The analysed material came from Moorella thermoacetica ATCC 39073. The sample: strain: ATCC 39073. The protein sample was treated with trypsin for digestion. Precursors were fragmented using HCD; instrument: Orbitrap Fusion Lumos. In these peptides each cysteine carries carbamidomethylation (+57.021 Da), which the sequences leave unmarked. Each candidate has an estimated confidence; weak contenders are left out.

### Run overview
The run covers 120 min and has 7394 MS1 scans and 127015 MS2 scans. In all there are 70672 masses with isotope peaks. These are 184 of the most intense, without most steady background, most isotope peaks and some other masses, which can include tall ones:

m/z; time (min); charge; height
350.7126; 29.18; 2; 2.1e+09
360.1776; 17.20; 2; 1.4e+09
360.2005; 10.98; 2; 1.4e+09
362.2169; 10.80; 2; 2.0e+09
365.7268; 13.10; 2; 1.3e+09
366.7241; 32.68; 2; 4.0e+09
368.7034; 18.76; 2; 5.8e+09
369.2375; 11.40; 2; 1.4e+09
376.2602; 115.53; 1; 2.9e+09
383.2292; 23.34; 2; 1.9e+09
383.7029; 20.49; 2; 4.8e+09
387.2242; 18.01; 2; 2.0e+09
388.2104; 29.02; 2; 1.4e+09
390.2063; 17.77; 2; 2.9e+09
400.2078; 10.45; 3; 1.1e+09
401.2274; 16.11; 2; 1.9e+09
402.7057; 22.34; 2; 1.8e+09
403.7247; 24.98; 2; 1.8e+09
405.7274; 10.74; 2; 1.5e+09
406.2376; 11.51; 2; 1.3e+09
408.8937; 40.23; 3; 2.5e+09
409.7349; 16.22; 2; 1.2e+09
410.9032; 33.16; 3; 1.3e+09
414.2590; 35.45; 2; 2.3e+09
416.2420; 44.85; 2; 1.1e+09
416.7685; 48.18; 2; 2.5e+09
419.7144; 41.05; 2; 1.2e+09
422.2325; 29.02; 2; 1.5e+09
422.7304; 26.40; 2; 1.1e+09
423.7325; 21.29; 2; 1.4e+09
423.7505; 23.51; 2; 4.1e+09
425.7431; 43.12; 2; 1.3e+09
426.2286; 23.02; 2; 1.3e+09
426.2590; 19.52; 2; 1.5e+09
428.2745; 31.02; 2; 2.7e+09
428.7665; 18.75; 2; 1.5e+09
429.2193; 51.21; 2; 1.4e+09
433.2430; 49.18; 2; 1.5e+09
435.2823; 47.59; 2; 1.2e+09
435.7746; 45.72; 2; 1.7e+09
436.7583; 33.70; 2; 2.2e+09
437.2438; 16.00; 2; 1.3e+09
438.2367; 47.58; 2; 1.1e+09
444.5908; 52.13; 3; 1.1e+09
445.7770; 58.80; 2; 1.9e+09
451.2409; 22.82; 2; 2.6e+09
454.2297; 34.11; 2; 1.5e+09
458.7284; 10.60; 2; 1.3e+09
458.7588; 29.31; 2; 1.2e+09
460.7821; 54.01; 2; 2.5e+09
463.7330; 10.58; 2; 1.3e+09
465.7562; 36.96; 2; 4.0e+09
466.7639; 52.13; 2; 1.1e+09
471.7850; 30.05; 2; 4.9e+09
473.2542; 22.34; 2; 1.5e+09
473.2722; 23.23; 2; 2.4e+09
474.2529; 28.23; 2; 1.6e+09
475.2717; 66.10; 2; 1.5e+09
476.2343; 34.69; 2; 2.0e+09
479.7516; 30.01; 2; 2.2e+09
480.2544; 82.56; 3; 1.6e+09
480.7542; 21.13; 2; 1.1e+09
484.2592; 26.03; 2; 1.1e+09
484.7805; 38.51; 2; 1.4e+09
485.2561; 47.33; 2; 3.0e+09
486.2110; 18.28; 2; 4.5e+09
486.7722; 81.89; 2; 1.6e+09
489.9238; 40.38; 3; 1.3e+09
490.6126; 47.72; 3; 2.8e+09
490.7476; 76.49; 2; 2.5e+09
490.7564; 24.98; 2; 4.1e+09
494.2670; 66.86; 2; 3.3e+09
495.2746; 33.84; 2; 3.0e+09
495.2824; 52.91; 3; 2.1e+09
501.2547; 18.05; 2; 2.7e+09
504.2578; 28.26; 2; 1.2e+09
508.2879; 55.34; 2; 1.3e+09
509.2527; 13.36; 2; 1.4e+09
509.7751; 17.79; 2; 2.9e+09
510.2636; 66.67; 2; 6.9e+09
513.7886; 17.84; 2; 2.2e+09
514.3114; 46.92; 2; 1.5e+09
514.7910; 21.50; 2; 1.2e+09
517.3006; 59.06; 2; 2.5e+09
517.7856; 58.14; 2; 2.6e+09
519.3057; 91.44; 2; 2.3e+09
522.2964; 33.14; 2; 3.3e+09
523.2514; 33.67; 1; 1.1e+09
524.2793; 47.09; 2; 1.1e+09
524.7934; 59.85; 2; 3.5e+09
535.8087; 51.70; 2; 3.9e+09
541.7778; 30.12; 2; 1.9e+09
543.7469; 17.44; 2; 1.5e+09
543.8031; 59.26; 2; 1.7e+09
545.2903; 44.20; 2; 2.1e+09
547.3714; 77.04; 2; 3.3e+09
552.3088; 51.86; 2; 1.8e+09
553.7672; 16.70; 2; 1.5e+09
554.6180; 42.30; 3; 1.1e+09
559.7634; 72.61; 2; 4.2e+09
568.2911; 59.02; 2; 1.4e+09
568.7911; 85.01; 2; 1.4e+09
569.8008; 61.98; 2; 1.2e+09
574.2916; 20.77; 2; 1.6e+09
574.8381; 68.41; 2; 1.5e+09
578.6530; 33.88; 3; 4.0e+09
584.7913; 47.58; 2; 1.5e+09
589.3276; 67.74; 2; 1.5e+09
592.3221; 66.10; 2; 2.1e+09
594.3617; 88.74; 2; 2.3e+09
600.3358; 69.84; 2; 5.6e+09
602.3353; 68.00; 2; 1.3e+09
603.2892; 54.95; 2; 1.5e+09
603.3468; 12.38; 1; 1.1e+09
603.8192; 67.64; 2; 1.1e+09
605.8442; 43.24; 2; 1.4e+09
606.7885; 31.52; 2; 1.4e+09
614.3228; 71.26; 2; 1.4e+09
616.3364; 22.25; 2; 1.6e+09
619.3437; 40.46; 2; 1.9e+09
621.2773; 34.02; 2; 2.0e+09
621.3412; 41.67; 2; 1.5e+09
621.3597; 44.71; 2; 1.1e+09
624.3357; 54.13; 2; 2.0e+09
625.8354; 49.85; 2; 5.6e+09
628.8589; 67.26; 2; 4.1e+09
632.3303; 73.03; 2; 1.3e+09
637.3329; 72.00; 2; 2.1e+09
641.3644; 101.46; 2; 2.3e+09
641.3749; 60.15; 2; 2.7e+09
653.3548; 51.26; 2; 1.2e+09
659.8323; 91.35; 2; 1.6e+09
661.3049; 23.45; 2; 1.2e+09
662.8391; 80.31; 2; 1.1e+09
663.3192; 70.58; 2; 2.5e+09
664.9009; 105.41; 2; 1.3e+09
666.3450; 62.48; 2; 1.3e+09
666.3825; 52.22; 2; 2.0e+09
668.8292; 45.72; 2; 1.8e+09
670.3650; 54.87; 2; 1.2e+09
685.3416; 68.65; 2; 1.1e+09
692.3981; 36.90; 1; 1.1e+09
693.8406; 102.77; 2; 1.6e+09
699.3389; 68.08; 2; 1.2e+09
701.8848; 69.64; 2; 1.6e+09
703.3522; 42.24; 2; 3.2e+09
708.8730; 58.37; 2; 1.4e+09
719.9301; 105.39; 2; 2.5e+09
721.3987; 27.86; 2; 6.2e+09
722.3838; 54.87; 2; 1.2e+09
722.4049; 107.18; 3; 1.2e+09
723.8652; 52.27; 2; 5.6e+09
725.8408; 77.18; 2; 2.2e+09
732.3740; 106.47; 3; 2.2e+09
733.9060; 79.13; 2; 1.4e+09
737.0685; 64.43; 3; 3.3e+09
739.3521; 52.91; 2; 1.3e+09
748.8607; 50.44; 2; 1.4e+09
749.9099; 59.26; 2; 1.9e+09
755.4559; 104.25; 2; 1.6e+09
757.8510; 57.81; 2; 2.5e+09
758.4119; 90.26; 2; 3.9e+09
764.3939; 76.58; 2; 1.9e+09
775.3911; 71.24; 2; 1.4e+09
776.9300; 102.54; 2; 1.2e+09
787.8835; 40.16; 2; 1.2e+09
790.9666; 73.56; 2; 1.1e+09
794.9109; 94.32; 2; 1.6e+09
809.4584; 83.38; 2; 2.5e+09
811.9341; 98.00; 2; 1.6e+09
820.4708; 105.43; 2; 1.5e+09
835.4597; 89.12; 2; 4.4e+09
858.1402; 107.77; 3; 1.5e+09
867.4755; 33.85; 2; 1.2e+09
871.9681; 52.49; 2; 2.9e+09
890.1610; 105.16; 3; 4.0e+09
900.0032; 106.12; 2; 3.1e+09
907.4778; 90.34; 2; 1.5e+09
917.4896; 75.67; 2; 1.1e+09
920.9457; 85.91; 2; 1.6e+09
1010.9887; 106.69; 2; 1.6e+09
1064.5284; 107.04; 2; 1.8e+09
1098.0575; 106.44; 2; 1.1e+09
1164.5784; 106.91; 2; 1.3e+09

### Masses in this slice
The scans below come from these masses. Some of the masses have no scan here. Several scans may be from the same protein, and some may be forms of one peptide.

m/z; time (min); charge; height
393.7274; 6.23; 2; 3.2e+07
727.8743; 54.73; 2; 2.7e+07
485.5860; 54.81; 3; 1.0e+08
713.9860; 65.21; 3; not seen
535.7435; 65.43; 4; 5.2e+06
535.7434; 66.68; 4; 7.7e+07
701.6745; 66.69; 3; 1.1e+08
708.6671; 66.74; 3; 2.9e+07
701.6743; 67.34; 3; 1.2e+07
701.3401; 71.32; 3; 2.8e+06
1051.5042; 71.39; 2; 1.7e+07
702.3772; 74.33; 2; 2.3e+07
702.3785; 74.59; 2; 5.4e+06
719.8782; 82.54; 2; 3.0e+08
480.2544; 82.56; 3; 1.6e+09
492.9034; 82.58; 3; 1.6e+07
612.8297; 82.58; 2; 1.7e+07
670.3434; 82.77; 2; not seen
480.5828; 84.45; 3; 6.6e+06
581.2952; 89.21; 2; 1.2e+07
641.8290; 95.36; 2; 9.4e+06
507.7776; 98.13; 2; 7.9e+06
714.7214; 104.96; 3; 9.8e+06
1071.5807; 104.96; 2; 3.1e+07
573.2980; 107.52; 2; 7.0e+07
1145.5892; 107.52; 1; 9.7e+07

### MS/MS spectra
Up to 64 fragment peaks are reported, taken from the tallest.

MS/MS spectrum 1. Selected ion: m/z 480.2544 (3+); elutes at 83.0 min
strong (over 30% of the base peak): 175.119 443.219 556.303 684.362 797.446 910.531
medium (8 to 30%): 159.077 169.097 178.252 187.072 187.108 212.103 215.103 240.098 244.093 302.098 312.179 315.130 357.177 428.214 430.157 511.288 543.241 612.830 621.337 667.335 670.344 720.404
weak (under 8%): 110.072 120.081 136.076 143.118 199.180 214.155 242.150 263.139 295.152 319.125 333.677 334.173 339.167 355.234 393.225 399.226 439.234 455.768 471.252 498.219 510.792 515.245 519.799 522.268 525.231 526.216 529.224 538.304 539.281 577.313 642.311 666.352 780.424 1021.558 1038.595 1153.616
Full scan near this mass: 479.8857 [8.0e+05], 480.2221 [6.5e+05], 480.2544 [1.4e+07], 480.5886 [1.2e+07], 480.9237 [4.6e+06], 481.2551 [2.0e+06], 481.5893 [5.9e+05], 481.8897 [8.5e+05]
Fragment matches:
684.362,y5
797.446,y6
556.303,y4
910.531,y7
443.219,y3
175.119,y1
215.103,b2
244.093,internal DQ
187.108,a2
315.130,internal ADQ
312.179,y2
430.157,internal DADQ
667.335,y5-NH3
670.344,y11++
187.072,internal DA
612.830,y10++
511.288,y8-NH3++
428.214,internal ADQL
159.077,internal DA-CO
302.098,internal DAD
357.177,internal DQL
577.313,y9++
1038.595,y8
642.311,b6
529.224,b5
242.150,internal QL
334.173,y5-NH3++
399.226,y6++
355.234,internal QLI
455.768,y7++
1021.558,y8-NH3
110.072,immonium H
214.155,internal QL-CO
1153.616,y9
780.424,y6-NH3
519.799,y8++
295.152,y2-NH3
539.281,y4-NH3
Rank 1: VDADQLIQLMHR (prob. 0.99)
From: Pyruvate, phosphate dikinase (Moth_0607, Q2RKV2)

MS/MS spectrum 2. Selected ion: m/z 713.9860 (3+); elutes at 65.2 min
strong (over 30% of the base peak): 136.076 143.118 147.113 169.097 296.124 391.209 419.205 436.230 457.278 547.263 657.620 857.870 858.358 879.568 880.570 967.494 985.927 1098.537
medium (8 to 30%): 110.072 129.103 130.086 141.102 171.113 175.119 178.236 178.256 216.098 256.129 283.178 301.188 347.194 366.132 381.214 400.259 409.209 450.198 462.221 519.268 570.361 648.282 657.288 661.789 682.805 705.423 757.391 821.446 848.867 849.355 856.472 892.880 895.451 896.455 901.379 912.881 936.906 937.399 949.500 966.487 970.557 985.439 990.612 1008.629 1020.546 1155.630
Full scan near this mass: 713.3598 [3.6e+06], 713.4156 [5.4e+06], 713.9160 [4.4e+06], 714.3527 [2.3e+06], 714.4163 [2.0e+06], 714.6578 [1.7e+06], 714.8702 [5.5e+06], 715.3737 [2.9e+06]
Fragment matches:
143.118,a2
147.113,y1
857.870,y17++
901.379,y18++
129.103,y1-H2O
462.221,y4
936.906,y19++
892.880,y18-NH3++
130.086,y1-NH3
648.282,y6
849.355,y17-NH3++
657.288,y20+++
848.867,y17-H2O++
985.439,y20++
347.194,y3
171.113,b2
Rank 1: GLPASPGAASGQVVFDADDAEK and a calcium ion in place of two protons (+37.947 Da), position not fixed by the fragments (prob. 0.40)
From: Pyruvate, phosphate dikinase (Moth_0607, Q2RKV2), if the peptide is right

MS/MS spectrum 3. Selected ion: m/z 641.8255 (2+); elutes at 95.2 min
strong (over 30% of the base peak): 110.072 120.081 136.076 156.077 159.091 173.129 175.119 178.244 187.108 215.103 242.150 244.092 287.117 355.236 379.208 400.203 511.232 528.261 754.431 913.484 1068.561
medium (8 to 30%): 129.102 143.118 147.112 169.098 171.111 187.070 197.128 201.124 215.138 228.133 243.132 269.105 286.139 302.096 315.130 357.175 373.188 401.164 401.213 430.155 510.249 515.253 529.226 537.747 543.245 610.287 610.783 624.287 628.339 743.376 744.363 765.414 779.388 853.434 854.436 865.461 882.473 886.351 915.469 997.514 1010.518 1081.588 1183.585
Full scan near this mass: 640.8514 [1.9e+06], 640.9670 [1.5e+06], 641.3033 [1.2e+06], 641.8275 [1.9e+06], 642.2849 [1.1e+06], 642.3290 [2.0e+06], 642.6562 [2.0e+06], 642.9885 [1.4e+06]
Compared with scan 1, the neutral mass is about 156.10 Da lighter. Recurring here: that scan's b2 and b5. Moved by the same mass: that scan's y2 to 156.077 (y1 here), y3 to 287.117 (y2 here), y4 to 400.203 (y3 here), y5 to 528.261 (y4 here), y7 to 754.431 (y6 here).
Fragment matches:
215.103,b2
156.077,y1
528.261,y4
287.117,y2
187.108,a2
511.232,y4-NH3
400.203,y3
754.431,y6
355.236,internal QLI
1068.561,y9
110.072,immonium H
510.249,y4-H2O
286.139,b3
997.514,y8
865.461,y7-NH3
302.096,internal DAD
1183.585,y10
315.130,internal ADQ
357.175,internal DQL
269.105,y2-H2O
430.155,internal DADQ
401.164,b4
529.226,b5
373.188,internal QLM
Rank 1: VDADQLIQLMH (prob. 0.99)
From: Pyruvate, phosphate dikinase (Moth_0607, Q2RKV2)

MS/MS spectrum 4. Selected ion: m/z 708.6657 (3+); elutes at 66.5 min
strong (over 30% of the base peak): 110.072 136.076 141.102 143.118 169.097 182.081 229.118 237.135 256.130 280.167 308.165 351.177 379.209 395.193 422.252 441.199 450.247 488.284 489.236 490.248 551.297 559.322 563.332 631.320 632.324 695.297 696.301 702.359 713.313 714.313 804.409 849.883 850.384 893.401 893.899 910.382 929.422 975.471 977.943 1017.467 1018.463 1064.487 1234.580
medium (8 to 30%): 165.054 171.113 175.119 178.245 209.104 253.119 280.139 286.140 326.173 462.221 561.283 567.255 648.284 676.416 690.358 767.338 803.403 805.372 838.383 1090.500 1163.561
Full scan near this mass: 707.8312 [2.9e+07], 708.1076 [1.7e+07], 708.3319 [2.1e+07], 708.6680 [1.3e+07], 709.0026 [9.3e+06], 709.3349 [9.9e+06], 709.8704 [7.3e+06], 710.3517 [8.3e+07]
Fragment matches:
850.384,y17++ isotope
849.883,y17++
893.899,y18++ isotope
143.118,a2
893.401,y18++
648.284,y6
171.113,b2
462.221,y4
Rank 1: GLPASPGAASGQVVFDADDAEK with a sodium ion in place of a proton (+21.982 Da) (unlocalised) (prob. 0.40)
From: Pyruvate, phosphate dikinase (Moth_0607, Q2RKV2), if the peptide is right

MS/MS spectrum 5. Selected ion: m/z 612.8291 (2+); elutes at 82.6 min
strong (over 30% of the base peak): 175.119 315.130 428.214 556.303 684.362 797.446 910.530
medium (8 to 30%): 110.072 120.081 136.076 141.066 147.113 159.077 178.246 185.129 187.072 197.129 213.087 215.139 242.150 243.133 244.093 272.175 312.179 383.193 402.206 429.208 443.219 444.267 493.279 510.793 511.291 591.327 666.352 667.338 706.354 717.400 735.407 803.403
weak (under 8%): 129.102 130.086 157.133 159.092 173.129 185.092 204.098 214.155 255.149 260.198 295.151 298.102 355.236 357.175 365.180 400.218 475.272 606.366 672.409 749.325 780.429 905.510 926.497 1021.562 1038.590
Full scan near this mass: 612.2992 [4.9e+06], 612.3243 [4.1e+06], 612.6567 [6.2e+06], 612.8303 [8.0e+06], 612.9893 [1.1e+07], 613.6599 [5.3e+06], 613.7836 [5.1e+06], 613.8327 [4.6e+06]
Against scan 1, this peptide measures about 214.10 Da lighter. The two peak together, so the shorter may have broken off the longer in the ion source. Recurring here: scan 1's y1, y2, y3, y4, y5, y6, y7 and y8. Moved by the same mass: scan 1's b5 to 315.130 (b3 here), b6 to 428.214 (b4 here).
Fragment matches:
684.362,y5
797.446,y6
315.130,b3
910.530,y7
556.303,y4
175.119,y1
428.214,b4
443.219,y3
187.072,b2
312.179,y2
244.093,internal DQ
667.338,y5-NH3
242.150,internal QL
110.072,immonium H
159.077,a2
295.151,y2-NH3
400.218,a4
214.155,internal QL-CO
357.175,internal DQL
1038.590,y8
1021.562,y8-NH3
355.236,internal QLI
298.102,b3-NH3
Rank 1: ADQLIQLMHR (prob. 0.99)
From: Pyruvate, phosphate dikinase (Moth_0607, Q2RKV2)

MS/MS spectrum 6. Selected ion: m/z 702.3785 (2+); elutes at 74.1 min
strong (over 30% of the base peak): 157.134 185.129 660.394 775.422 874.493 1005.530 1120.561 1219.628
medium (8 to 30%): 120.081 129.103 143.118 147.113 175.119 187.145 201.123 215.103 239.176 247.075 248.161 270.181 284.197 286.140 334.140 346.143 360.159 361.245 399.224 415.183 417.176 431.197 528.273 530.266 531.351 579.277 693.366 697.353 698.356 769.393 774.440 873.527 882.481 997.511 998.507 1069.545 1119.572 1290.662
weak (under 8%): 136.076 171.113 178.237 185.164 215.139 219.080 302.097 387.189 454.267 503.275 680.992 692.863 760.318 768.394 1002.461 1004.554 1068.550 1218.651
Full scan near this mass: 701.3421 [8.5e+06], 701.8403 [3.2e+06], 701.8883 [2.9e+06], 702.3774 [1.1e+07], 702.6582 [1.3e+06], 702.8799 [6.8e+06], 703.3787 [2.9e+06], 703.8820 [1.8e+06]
Fragment matches:
775.422,y7
185.129,b2
1120.561,y10
874.493,y8
157.134,a2
660.394,y6
1219.628,y11
1005.530,y9
531.351,y5
286.140,internal AVD
248.161,y2
361.245,y3
346.143,internal VDM
1290.662,y12
187.145,internal IT-CO
399.224,b4
415.183,internal N[Deamidated]EGL
143.118,internal AV-CO
215.103,internal VD
147.113,y1
530.266,b5
284.197,b3
693.366,precursor-H2O++
129.103,y1-H2O
247.075,internal DM
215.139,internal IT
219.080,internal DM-CO
171.113,internal AV
302.097,internal N[Deamidated]EG
Rank 1: IAVDMVN[Deamidated]EGLITK (prob. 0.99)
From: Pyruvate, phosphate dikinase (Moth_0607, Q2RKV2)

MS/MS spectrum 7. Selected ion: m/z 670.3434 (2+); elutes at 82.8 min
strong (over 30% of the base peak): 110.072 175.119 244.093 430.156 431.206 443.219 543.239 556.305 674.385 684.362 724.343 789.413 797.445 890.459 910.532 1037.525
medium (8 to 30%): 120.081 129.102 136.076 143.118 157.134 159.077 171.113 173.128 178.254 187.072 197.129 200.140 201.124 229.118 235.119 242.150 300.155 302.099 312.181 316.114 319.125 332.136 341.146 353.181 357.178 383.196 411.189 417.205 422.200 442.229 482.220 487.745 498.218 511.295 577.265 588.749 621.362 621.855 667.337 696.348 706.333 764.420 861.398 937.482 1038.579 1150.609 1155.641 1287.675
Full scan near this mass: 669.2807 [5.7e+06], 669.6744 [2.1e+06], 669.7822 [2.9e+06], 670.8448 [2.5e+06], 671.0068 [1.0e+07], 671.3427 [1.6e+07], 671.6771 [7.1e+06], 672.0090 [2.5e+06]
Compared with scan 1, this peptide measures about 99.07 Da lighter. The peaks in common include that scan's y1, y2, y3, y4, y5, y6, y7 and y8. Shifted by that mass: that scan's b5 to 430.156 (b4 here), b6 to 543.239 (b5 here).
Fragment matches:
797.445,y6
110.072,immonium H
684.362,y5
175.119,y1
910.532,y7
556.305,y4
430.156,b4
443.219,y3
543.239,b5
187.072,b2
302.099,b3
159.077,a2
312.181,y2
1038.579,y8
667.337,y5-NH3
357.178,internal DQL
Rank 1: DADQLIQLMHR (prob. 0.99)
From: Pyruvate, phosphate dikinase (Moth_0607, Q2RKV2)

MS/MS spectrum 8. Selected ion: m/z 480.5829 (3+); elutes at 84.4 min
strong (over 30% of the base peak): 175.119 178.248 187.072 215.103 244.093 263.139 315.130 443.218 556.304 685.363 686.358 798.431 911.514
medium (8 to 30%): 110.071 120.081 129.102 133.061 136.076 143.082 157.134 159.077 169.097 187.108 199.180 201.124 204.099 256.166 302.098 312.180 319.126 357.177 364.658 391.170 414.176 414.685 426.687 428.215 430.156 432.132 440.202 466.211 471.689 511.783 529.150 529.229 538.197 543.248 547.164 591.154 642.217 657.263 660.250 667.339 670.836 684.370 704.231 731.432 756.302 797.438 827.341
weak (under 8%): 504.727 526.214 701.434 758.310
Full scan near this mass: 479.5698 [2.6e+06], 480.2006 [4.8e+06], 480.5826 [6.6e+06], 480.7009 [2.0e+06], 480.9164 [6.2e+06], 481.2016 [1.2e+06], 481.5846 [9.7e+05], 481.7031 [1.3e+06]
Relative to scan 1, this peptide measures about 0.99 Da heavier. Recurring here: scan 1's b2, b5, y1, y2, y3 and y4. Moved by the same mass, divided by the ion's charge: scan 1's y6 to 798.431, y7 to 911.514, y11++ to 670.836.
Fragment matches:
798.431,y6
556.304,y4
911.514,y7
175.119,y1
443.218,y3
215.103,b2
315.130,internal ADQ
187.108,a2
312.180,y2
430.156,internal DADQ
511.783,y8-NH3++
302.098,internal DAD
428.215,internal ADQL
357.177,internal DQL
110.071,immonium H
670.836,y11++
529.229,b5
Rank 1: VDADQLIQ[Deamidated]LMHR (prob. 0.60)
From: Pyruvate, phosphate dikinase (Moth_0607, Q2RKV2), if the peptide is right

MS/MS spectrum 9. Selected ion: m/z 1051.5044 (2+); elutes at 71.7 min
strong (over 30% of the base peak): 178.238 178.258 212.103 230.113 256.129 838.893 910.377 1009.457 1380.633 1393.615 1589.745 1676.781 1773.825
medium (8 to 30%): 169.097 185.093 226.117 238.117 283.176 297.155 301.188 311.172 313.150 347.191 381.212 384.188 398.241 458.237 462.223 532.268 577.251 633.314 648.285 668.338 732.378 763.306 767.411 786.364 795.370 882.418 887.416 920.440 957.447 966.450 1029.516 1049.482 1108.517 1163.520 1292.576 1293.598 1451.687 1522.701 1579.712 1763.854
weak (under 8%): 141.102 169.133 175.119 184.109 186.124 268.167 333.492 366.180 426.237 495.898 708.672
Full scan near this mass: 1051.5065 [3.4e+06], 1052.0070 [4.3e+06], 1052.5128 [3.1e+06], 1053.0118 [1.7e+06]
Fragment matches:
1676.781,y17
256.129,internal PAS
838.893,y17++
230.113,internal AAS
1380.633,y13
910.377,y8
1009.457,y9
212.103,internal AAS-H2O
1293.598,y12
648.285,y6
1451.687,y14
1108.517,y10
1579.712,y16
398.241,a5
763.306,y7
347.191,y3
462.223,y4
226.117,internal PGA
313.150,internal ASPG
966.450,y20++
1522.701,y15
882.418,y18++
957.447,y20-H2O++
297.155,internal PGAA
577.251,y5
238.117,internal PAS-H2O
384.188,internal PGAAS
268.167,b3
426.237,b5
Rank 1: GLPASPGAASGQVVFDADDAEK (prob. 0.99)
From: Pyruvate, phosphate dikinase (Moth_0607, Q2RKV2)

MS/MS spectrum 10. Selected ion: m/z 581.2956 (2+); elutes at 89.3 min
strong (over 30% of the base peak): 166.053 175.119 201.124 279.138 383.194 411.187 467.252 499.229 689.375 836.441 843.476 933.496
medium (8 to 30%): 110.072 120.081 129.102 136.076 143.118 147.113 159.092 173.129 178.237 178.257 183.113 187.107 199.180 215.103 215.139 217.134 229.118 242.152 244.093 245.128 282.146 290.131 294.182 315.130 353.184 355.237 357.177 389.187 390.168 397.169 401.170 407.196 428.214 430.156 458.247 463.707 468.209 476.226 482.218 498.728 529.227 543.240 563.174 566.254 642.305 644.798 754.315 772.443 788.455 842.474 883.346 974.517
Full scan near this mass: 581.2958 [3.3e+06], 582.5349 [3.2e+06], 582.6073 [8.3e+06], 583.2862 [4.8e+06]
Compared with scan 3, the neutral mass is about 121.06 Da lighter. The peaks in common include scan 3's b2, b4 and b5. Shifted by that mass: scan 3's y2 to 166.053 (y1 here), y3 to 279.138 (y2 here), y4 to 407.196 (y3 here).
Fragment matches:
166.053,y1
279.138,y2
642.305,b6
389.187,y3-H2O
215.103,b2
390.168,y3-NH3
215.139,y2-CH4SO
187.107,a2
407.196,y3
529.227,b5
401.170,b4
Rank 1: VDADQLIQLM[Oxidation] (prob. 0.99)
From: Pyruvate, phosphate dikinase (Moth_0607, Q2RKV2)

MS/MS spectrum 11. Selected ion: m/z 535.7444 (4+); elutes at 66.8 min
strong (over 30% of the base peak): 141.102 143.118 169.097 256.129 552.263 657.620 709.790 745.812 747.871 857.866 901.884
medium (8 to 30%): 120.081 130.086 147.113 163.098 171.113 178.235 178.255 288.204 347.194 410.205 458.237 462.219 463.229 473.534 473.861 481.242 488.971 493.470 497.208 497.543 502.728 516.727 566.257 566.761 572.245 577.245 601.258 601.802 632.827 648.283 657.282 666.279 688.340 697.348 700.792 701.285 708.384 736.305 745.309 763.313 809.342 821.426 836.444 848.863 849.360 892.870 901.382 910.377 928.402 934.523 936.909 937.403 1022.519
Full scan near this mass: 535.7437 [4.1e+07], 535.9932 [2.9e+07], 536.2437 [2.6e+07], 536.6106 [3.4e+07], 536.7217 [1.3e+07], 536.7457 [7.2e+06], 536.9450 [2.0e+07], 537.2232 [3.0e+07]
Fragment matches: none
Rank 1: no confident match

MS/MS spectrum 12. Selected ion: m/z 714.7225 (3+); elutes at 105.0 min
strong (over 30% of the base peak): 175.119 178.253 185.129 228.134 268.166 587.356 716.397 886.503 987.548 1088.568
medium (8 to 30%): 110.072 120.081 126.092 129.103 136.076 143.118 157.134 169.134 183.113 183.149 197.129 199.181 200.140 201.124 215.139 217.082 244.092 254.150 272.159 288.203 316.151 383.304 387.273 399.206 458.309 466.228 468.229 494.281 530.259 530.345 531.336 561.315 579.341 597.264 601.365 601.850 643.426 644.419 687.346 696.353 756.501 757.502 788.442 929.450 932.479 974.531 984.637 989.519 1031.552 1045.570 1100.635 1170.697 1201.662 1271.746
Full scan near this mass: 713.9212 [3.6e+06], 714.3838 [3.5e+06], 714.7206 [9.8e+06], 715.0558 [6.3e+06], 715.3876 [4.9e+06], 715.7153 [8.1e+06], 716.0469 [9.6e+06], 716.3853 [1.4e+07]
Fragment matches:
987.548,y8
716.397,y6
175.119,y1
886.503,y7
587.356,y5
185.129,b2
1100.635,y9
126.092,immonium K(ac)-NH3
458.309,y4
157.134,a2
288.203,y2
929.450,b9
530.259,b5
494.281,y8++
143.118,immonium K(ac)
387.273,y3
Rank 1: IAVDMVNEGLITK[Acetyl]EEAVLR (prob. 0.90)
From: Pyruvate, phosphate dikinase (Moth_0607, Q2RKV2)

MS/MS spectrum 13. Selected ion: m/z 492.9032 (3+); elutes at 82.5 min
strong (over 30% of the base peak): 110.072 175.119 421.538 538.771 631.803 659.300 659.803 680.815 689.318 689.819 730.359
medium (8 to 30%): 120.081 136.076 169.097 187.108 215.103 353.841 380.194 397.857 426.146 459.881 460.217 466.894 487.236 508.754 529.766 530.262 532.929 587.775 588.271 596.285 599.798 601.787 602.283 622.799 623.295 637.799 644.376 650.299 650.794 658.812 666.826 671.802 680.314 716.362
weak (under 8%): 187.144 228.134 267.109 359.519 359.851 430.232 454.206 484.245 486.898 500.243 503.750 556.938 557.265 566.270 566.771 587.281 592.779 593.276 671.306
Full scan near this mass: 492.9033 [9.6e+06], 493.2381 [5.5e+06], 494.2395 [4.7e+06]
Fragment matches: none
Rank 1: no confident match

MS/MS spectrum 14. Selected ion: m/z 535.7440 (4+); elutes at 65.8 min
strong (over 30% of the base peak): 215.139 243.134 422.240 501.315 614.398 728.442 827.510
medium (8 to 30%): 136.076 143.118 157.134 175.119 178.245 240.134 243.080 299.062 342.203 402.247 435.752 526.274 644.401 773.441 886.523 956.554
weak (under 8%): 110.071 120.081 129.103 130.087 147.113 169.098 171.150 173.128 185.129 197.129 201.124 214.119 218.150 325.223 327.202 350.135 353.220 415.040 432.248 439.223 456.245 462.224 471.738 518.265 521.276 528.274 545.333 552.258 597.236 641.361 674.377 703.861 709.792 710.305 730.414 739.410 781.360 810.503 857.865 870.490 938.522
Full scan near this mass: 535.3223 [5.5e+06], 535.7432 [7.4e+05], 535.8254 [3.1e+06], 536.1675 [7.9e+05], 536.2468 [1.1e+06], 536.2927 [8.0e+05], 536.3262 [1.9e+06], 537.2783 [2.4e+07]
Fragment matches: none
Rank 1: unidentified

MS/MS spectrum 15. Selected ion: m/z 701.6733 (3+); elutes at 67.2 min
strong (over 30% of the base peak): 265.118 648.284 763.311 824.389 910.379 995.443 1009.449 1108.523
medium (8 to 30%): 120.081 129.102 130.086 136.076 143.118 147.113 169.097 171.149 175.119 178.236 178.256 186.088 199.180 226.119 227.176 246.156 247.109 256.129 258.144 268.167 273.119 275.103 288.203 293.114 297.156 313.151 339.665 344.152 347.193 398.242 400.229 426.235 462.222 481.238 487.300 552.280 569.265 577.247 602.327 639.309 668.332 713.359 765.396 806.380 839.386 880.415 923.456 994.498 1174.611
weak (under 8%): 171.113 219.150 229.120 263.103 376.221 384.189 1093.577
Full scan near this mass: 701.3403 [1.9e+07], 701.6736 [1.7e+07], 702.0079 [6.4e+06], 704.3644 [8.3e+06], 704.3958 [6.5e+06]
Fragment matches:
910.379,y8
1009.449,y9
763.311,y7
1108.523,y10
648.284,y6
143.118,a2
462.222,y4
120.081,immonium F
256.129,internal PAS
347.193,y3
481.238,internal PASPGA
258.144,y2-H2O
577.247,y5
147.113,y1
994.498,b12
273.119,internal SGQ
169.097,internal PA
226.119,internal PGA
426.235,b5
398.242,a5
268.167,b3
297.156,internal PGAA
313.151,internal ASPG
186.088,internal GQ
129.102,y1-H2O
130.086,y1-NH3
171.113,b2
263.103,internal FD
384.189,internal PGAAS
Rank 1: GLPASPGAASGQVVFDADDAEK as its M+1 isotope (prob. 0.99)
From: Pyruvate, phosphate dikinase (Moth_0607, Q2RKV2)

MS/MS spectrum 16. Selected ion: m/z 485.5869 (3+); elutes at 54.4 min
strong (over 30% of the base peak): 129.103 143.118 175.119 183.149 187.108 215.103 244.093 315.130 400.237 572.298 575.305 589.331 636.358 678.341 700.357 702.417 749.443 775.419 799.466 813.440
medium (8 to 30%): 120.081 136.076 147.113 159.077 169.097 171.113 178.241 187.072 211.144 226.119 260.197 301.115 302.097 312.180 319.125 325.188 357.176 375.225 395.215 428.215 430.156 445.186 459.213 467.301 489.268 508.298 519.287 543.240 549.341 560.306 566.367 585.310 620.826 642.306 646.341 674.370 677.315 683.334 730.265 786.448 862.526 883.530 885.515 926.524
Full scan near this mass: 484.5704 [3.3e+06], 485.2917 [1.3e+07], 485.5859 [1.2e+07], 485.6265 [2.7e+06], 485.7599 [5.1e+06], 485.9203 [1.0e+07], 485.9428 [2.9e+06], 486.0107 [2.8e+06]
Compared with scan 1, the neutral mass is about 16.00 Da heavier. The peaks in common include scan 1's b2, b6, y1 and y2. Shifted by that mass: scan 1's y3 to 459.213, y4 to 572.298, y5 to 700.357, y6 to 813.440, y7 to 926.524.
Fragment matches:
700.357,y5
813.440,y6
636.358,y5-CH4SO
215.103,b2
749.443,y6-CH4SO
187.108,a2
572.298,y4
678.341,y11++
315.130,internal ADQ
175.119,y1
926.524,y7
430.156,internal DADQ
459.213,y3
862.526,y7-CH4SO
519.287,y8-NH3++
620.826,y10++
508.298,y4-CH4SO
312.180,y2
428.215,internal ADQL
302.097,internal DAD
357.176,internal DQL
646.341,y11-CH4SO++
395.215,y3-CH4SO
585.310,y9++
683.334,y5-NH3
642.306,b6
Rank 1: VDADQLIQLM[Oxidation]HR (prob. 0.99)
From: Pyruvate, phosphate dikinase (Moth_0607, Q2RKV2)
Likely also present: KLPQVLTVAEVEK (3+), giving y1 147.113, y3 375.225, b4 467.301, b5 566.367, y5 575.305, y6 674.370, y7 775.419

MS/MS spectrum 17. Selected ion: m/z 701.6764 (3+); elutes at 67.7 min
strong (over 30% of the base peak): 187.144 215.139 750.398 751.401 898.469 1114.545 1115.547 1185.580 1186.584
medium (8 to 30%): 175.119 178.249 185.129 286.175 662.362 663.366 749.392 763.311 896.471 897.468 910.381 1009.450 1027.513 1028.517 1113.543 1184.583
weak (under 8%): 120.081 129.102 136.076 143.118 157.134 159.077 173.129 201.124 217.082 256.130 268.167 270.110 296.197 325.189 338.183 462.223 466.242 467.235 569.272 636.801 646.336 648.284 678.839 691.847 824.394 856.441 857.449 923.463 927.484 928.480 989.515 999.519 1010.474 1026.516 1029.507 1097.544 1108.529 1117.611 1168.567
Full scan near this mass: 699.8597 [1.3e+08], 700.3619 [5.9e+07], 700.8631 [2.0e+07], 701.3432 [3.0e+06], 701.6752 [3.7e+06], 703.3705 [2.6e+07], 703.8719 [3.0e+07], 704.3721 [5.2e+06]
Fragment matches:
910.381,y8
1009.450,y9
763.311,y7
648.284,y6
120.081,immonium F
143.118,a2
129.102,y1-H2O
462.223,y4
1108.529,y10
268.167,b3
Rank 1: GLPASPGAASGQVVFDADDAEK as its M+1 isotope (prob. 0.90)
From: Pyruvate, phosphate dikinase (Moth_0607, Q2RKV2)

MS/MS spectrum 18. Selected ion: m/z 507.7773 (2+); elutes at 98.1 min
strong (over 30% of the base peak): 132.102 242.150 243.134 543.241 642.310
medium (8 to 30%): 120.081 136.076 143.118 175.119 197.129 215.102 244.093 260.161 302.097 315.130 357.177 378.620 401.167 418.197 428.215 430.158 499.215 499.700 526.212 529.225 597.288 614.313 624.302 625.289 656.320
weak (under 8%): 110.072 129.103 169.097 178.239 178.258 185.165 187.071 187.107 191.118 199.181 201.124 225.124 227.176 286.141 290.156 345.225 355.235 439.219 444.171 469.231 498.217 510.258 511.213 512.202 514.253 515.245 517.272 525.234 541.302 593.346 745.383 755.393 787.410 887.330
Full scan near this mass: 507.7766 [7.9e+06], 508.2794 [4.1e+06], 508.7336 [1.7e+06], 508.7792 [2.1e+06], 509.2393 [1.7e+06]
Compared with scan 3, the neutral mass is about 268.10 Da lighter. Recurring here: scan 3's b2, b3, b4 and b5. Moved by the same mass: scan 3's y3 to 132.102 (y1 here), y4 to 260.161 (y2 here).
Fragment matches:
242.150,y2-H2O
243.134,y2-NH3
642.310,b6
132.102,y1
529.225,b5
260.161,y2
430.158,internal DADQ
315.130,internal ADQ
215.102,b2
614.313,a6
357.177,internal DQL
428.215,internal ADQL
624.302,b6-H2O
401.167,b4
302.097,internal DAD
755.393,b7
187.107,a2
512.202,b5-NH3
286.141,b3
355.235,y3-H2O
511.213,b5-H2O
Rank 1: VDADQLIQL (prob. 0.99)
From: Pyruvate, phosphate dikinase (Moth_0607, Q2RKV2)

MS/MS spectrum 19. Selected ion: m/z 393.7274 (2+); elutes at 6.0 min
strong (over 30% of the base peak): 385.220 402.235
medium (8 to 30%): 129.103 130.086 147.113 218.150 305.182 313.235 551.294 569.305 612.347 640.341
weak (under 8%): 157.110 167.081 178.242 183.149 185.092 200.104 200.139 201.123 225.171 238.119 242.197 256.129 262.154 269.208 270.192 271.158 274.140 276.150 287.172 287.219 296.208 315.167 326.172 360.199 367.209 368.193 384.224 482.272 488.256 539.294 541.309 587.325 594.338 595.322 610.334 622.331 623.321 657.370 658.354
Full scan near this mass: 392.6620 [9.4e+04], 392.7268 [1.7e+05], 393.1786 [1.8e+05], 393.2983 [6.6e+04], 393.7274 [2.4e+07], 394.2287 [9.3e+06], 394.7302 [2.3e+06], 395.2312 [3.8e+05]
Fragment matches:
385.220,b3
402.235,y4
612.347,a6
129.103,y1-H2O
147.113,y1
130.086,y1-NH3
569.305,b5
218.150,y2
640.341,b6
551.294,b5-H2O
305.182,y3
368.193,b3-NH3
384.224,y4-H2O
541.309,a5
238.119,internal PSA-H2O
256.129,internal PSA
482.272,b4
200.139,y2-H2O
367.209,b3-H2O
270.192,b2
287.172,y3-H2O
276.150,b5-H2O++
185.092,internal PS
167.081,internal PS-H2O
242.197,a2
622.331,b6-H2O
326.172,internal IDP
201.123,y2-NH3
623.321,b6-NH3
Rank 1: RIDPSAK (prob. 0.99)
From: Pyruvate, phosphate dikinase (Moth_0607, Q2RKV2)

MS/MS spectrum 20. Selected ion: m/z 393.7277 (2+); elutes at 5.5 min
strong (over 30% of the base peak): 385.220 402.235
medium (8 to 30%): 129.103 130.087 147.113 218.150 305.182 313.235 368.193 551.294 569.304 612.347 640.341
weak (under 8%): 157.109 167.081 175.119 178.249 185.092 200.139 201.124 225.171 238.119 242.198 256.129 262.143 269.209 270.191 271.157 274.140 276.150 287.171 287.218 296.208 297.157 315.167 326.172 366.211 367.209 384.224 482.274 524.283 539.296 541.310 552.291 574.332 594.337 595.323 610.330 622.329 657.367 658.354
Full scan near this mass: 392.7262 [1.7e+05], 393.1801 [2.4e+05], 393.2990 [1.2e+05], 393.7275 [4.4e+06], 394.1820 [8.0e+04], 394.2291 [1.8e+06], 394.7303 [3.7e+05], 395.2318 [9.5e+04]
The same precursor as scan 19 and at about the same time. The peaks in common include scan 19's b3, b4, b5, b6, y1, y2, y3 and y4.
Fragment matches:
385.220,b3
402.235,y4
147.113,y1
612.347,a6
129.103,y1-H2O
130.087,y1-NH3
569.304,b5
218.150,y2
640.341,b6
551.294,b5-H2O
368.193,b3-NH3
305.182,y3
384.224,y4-H2O
541.310,a5
238.119,internal PSA-H2O
256.129,internal PSA
482.274,b4
200.139,y2-H2O
367.209,b3-H2O
287.171,y3-H2O
276.150,b5-H2O++
270.191,b2
185.092,internal PS
242.198,a2
167.081,internal PS-H2O
326.172,internal IDP
622.329,b6-H2O
201.124,y2-NH3
Rank 1: RIDPSAK (prob. 0.99)
From: Pyruvate, phosphate dikinase (Moth_0607, Q2RKV2)

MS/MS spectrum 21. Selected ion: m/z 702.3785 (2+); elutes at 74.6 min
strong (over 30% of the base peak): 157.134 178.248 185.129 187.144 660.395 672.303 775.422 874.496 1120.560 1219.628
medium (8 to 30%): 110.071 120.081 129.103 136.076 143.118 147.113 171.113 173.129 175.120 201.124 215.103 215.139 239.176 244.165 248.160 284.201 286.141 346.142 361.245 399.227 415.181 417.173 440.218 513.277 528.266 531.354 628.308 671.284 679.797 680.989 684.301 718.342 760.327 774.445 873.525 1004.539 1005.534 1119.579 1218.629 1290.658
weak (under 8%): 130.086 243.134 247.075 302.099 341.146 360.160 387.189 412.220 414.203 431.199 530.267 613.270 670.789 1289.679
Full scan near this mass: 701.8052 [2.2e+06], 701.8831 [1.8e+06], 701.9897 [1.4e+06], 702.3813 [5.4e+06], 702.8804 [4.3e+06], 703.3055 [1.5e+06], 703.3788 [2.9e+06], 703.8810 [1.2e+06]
The same precursor as scan 6 and at about the same time. The peaks in common include that scan's y5, y6, y7, y8, y9, y10, y11 and y12.
Fragment matches:
185.129,b2
775.422,y7
1120.560,y10
157.134,a2
187.144,internal IT-CO
874.496,y8
660.395,y6
1219.628,y11
248.160,y2
1005.534,y9
531.354,y5
361.245,y3
286.141,internal AVD
346.142,internal VDM
215.139,internal IT
399.227,b4
129.103,y1-H2O
1290.658,y12
147.113,y1
415.181,internal N[Deamidated]EGL
143.118,internal AV-CO
215.103,internal VD
284.201,b3
171.113,internal AV
302.099,internal N[Deamidated]EG
530.267,b5
130.086,y1-NH3
247.075,internal DM
Rank 1: IAVDMVN[Deamidated]EGLITK (prob. 0.99)
From: Pyruvate, phosphate dikinase (Moth_0607, Q2RKV2)

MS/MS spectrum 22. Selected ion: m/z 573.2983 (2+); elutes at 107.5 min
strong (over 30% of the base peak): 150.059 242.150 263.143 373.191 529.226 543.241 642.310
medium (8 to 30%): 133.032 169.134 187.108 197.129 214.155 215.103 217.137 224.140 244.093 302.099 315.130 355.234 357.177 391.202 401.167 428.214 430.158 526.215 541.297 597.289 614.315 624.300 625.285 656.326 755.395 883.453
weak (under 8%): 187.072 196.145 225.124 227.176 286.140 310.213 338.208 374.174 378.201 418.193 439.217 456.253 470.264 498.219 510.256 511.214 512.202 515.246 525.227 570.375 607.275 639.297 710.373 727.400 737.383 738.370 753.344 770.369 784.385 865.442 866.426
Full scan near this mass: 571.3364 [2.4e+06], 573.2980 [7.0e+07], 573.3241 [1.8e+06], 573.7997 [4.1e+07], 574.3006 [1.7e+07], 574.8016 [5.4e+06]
Relative to scan 10, this peptide measures about 15.99 Da lighter. Recurring here: scan 10's b2, b4, b5 and b6. Moved by the same mass: scan 10's y1 to 150.059, y2 to 263.143, y3 to 391.202.
Fragment matches:
150.059,y1
642.310,b6
263.143,y2
242.150,internal QL
373.191,y3-H2O
529.226,b5
755.395,b7
430.158,internal DADQ
355.234,internal QLI
215.103,b2
428.214,internal ADQL
883.453,b8
315.130,internal ADQ
357.177,internal DQL
214.155,internal QL-CO
244.093,internal DQ
624.300,b6-H2O
625.285,b6-NH3
614.315,a6
401.167,b4
302.099,internal DAD
391.202,y3
187.108,a2
374.174,y3-NH3
737.383,b7-H2O
286.140,b3
511.214,b5-H2O
512.202,b5-NH3
470.264,internal DQLI
865.442,b8-H2O
227.176,internal LI
187.072,internal DA
866.426,b8-NH3
738.370,b7-NH3
727.400,a7
Rank 1: VDADQLIQLM (prob. 0.99)
From: Pyruvate, phosphate dikinase (Moth_0607, Q2RKV2)

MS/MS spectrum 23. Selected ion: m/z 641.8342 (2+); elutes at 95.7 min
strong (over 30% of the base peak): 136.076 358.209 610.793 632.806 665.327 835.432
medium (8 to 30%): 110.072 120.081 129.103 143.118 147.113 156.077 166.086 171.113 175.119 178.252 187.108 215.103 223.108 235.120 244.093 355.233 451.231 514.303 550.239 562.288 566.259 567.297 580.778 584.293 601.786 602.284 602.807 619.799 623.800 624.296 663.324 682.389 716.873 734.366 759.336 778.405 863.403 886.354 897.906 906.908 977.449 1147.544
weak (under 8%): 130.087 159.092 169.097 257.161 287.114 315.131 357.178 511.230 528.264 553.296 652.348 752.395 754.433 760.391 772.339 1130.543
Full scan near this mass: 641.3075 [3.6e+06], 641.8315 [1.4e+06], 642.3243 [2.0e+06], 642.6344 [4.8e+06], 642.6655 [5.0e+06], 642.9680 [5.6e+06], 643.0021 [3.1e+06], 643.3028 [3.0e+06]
Same precursor as scan 3 and at about the same time. The peaks in common include that scan's b2, y1, y2, y4 and y6.
Fragment matches:
215.103,b2
624.296,b6-H2O
156.077,y1
110.072,immonium H
187.108,a2
511.230,y4-NH3
287.114,y2
528.264,y4
754.433,y6
Rank 1: VDADQLIQLMH (prob. 0.60)
From: Pyruvate, phosphate dikinase (Moth_0607, Q2RKV2), if the peptide is right

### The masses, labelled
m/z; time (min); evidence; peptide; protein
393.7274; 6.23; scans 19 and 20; RIDPSAK; Pyruvate, phosphate dikinase (Q2RKV2)
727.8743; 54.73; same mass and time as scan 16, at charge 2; VDADQLIQLM[Oxidation]HR; Pyruvate, phosphate dikinase (Q2RKV2)
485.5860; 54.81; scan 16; VDADQLIQLM[Oxidation]HR; Pyruvate, phosphate dikinase (Q2RKV2)
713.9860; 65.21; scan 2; GLPASPGAASGQVVFDADDAEK, carrying a calcium ion in place of two protons (+37.947 Da) at an undetermined site (only a guess); Pyruvate, phosphate dikinase (Q2RKV2), if the peptide is right
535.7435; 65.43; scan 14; unassigned; -
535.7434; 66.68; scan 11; unassigned; -
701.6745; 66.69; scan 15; GLPASPGAASGQVVFDADDAEK as its M+1 isotope; Pyruvate, phosphate dikinase (Q2RKV2)
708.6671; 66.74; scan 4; GLPASPGAASGQVVFDADDAEK, carrying a sodium ion in place of a proton (+21.982 Da) at an undetermined site (only a guess); Pyruvate, phosphate dikinase (Q2RKV2), if the peptide is right
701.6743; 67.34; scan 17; GLPASPGAASGQVVFDADDAEK as its M+1 isotope; Pyruvate, phosphate dikinase (Q2RKV2)
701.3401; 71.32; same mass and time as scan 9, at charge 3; GLPASPGAASGQVVFDADDAEK; Pyruvate, phosphate dikinase (Q2RKV2)
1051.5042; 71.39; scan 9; GLPASPGAASGQVVFDADDAEK; Pyruvate, phosphate dikinase (Q2RKV2)
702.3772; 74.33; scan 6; IAVDMVN[Deamidated]EGLITK; Pyruvate, phosphate dikinase (Q2RKV2)
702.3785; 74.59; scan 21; IAVDMVN[Deamidated]EGLITK; Pyruvate, phosphate dikinase (Q2RKV2)
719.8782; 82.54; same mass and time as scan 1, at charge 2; VDADQLIQLMHR; Pyruvate, phosphate dikinase (Q2RKV2)
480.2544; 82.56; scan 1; VDADQLIQLMHR; Pyruvate, phosphate dikinase (Q2RKV2)
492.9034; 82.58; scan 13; unassigned; -
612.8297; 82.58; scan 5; ADQLIQLMHR; Pyruvate, phosphate dikinase (Q2RKV2)
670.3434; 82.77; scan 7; DADQLIQLMHR; Pyruvate, phosphate dikinase (Q2RKV2)
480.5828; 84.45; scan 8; VDADQLIQ[Deamidated]LMHR (uncertain); Pyruvate, phosphate dikinase (Q2RKV2), if the peptide is right
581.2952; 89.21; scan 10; VDADQLIQLM[Oxidation]; Pyruvate, phosphate dikinase (Q2RKV2)
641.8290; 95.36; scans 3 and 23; VDADQLIQLMH; Pyruvate, phosphate dikinase (Q2RKV2)
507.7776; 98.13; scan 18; VDADQLIQL; Pyruvate, phosphate dikinase (Q2RKV2)
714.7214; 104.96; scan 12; IAVDMVNEGLITK[Acetyl]EEAVLR; Pyruvate, phosphate dikinase (Q2RKV2)
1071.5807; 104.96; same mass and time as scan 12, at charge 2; IAVDMVNEGLITK[Acetyl]EEAVLR; Pyruvate, phosphate dikinase (Q2RKV2)
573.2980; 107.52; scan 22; VDADQLIQLM; Pyruvate, phosphate dikinase (Q2RKV2)
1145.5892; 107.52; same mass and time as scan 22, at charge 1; VDADQLIQLM; Pyruvate, phosphate dikinase (Q2RKV2)

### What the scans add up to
- Scans 1, 3, 5, 6, 7, 9, 10, 12, 15, 16, 17, 18, 19, 20, 21 and 22: 10 peptides of Pyruvate, phosphate dikinase (Moth_0607, Q2RKV2). These scans cover residues 350-387 and 394-415 of its 884 residues. Scans 2, 4, 8 and 23 may belong here too.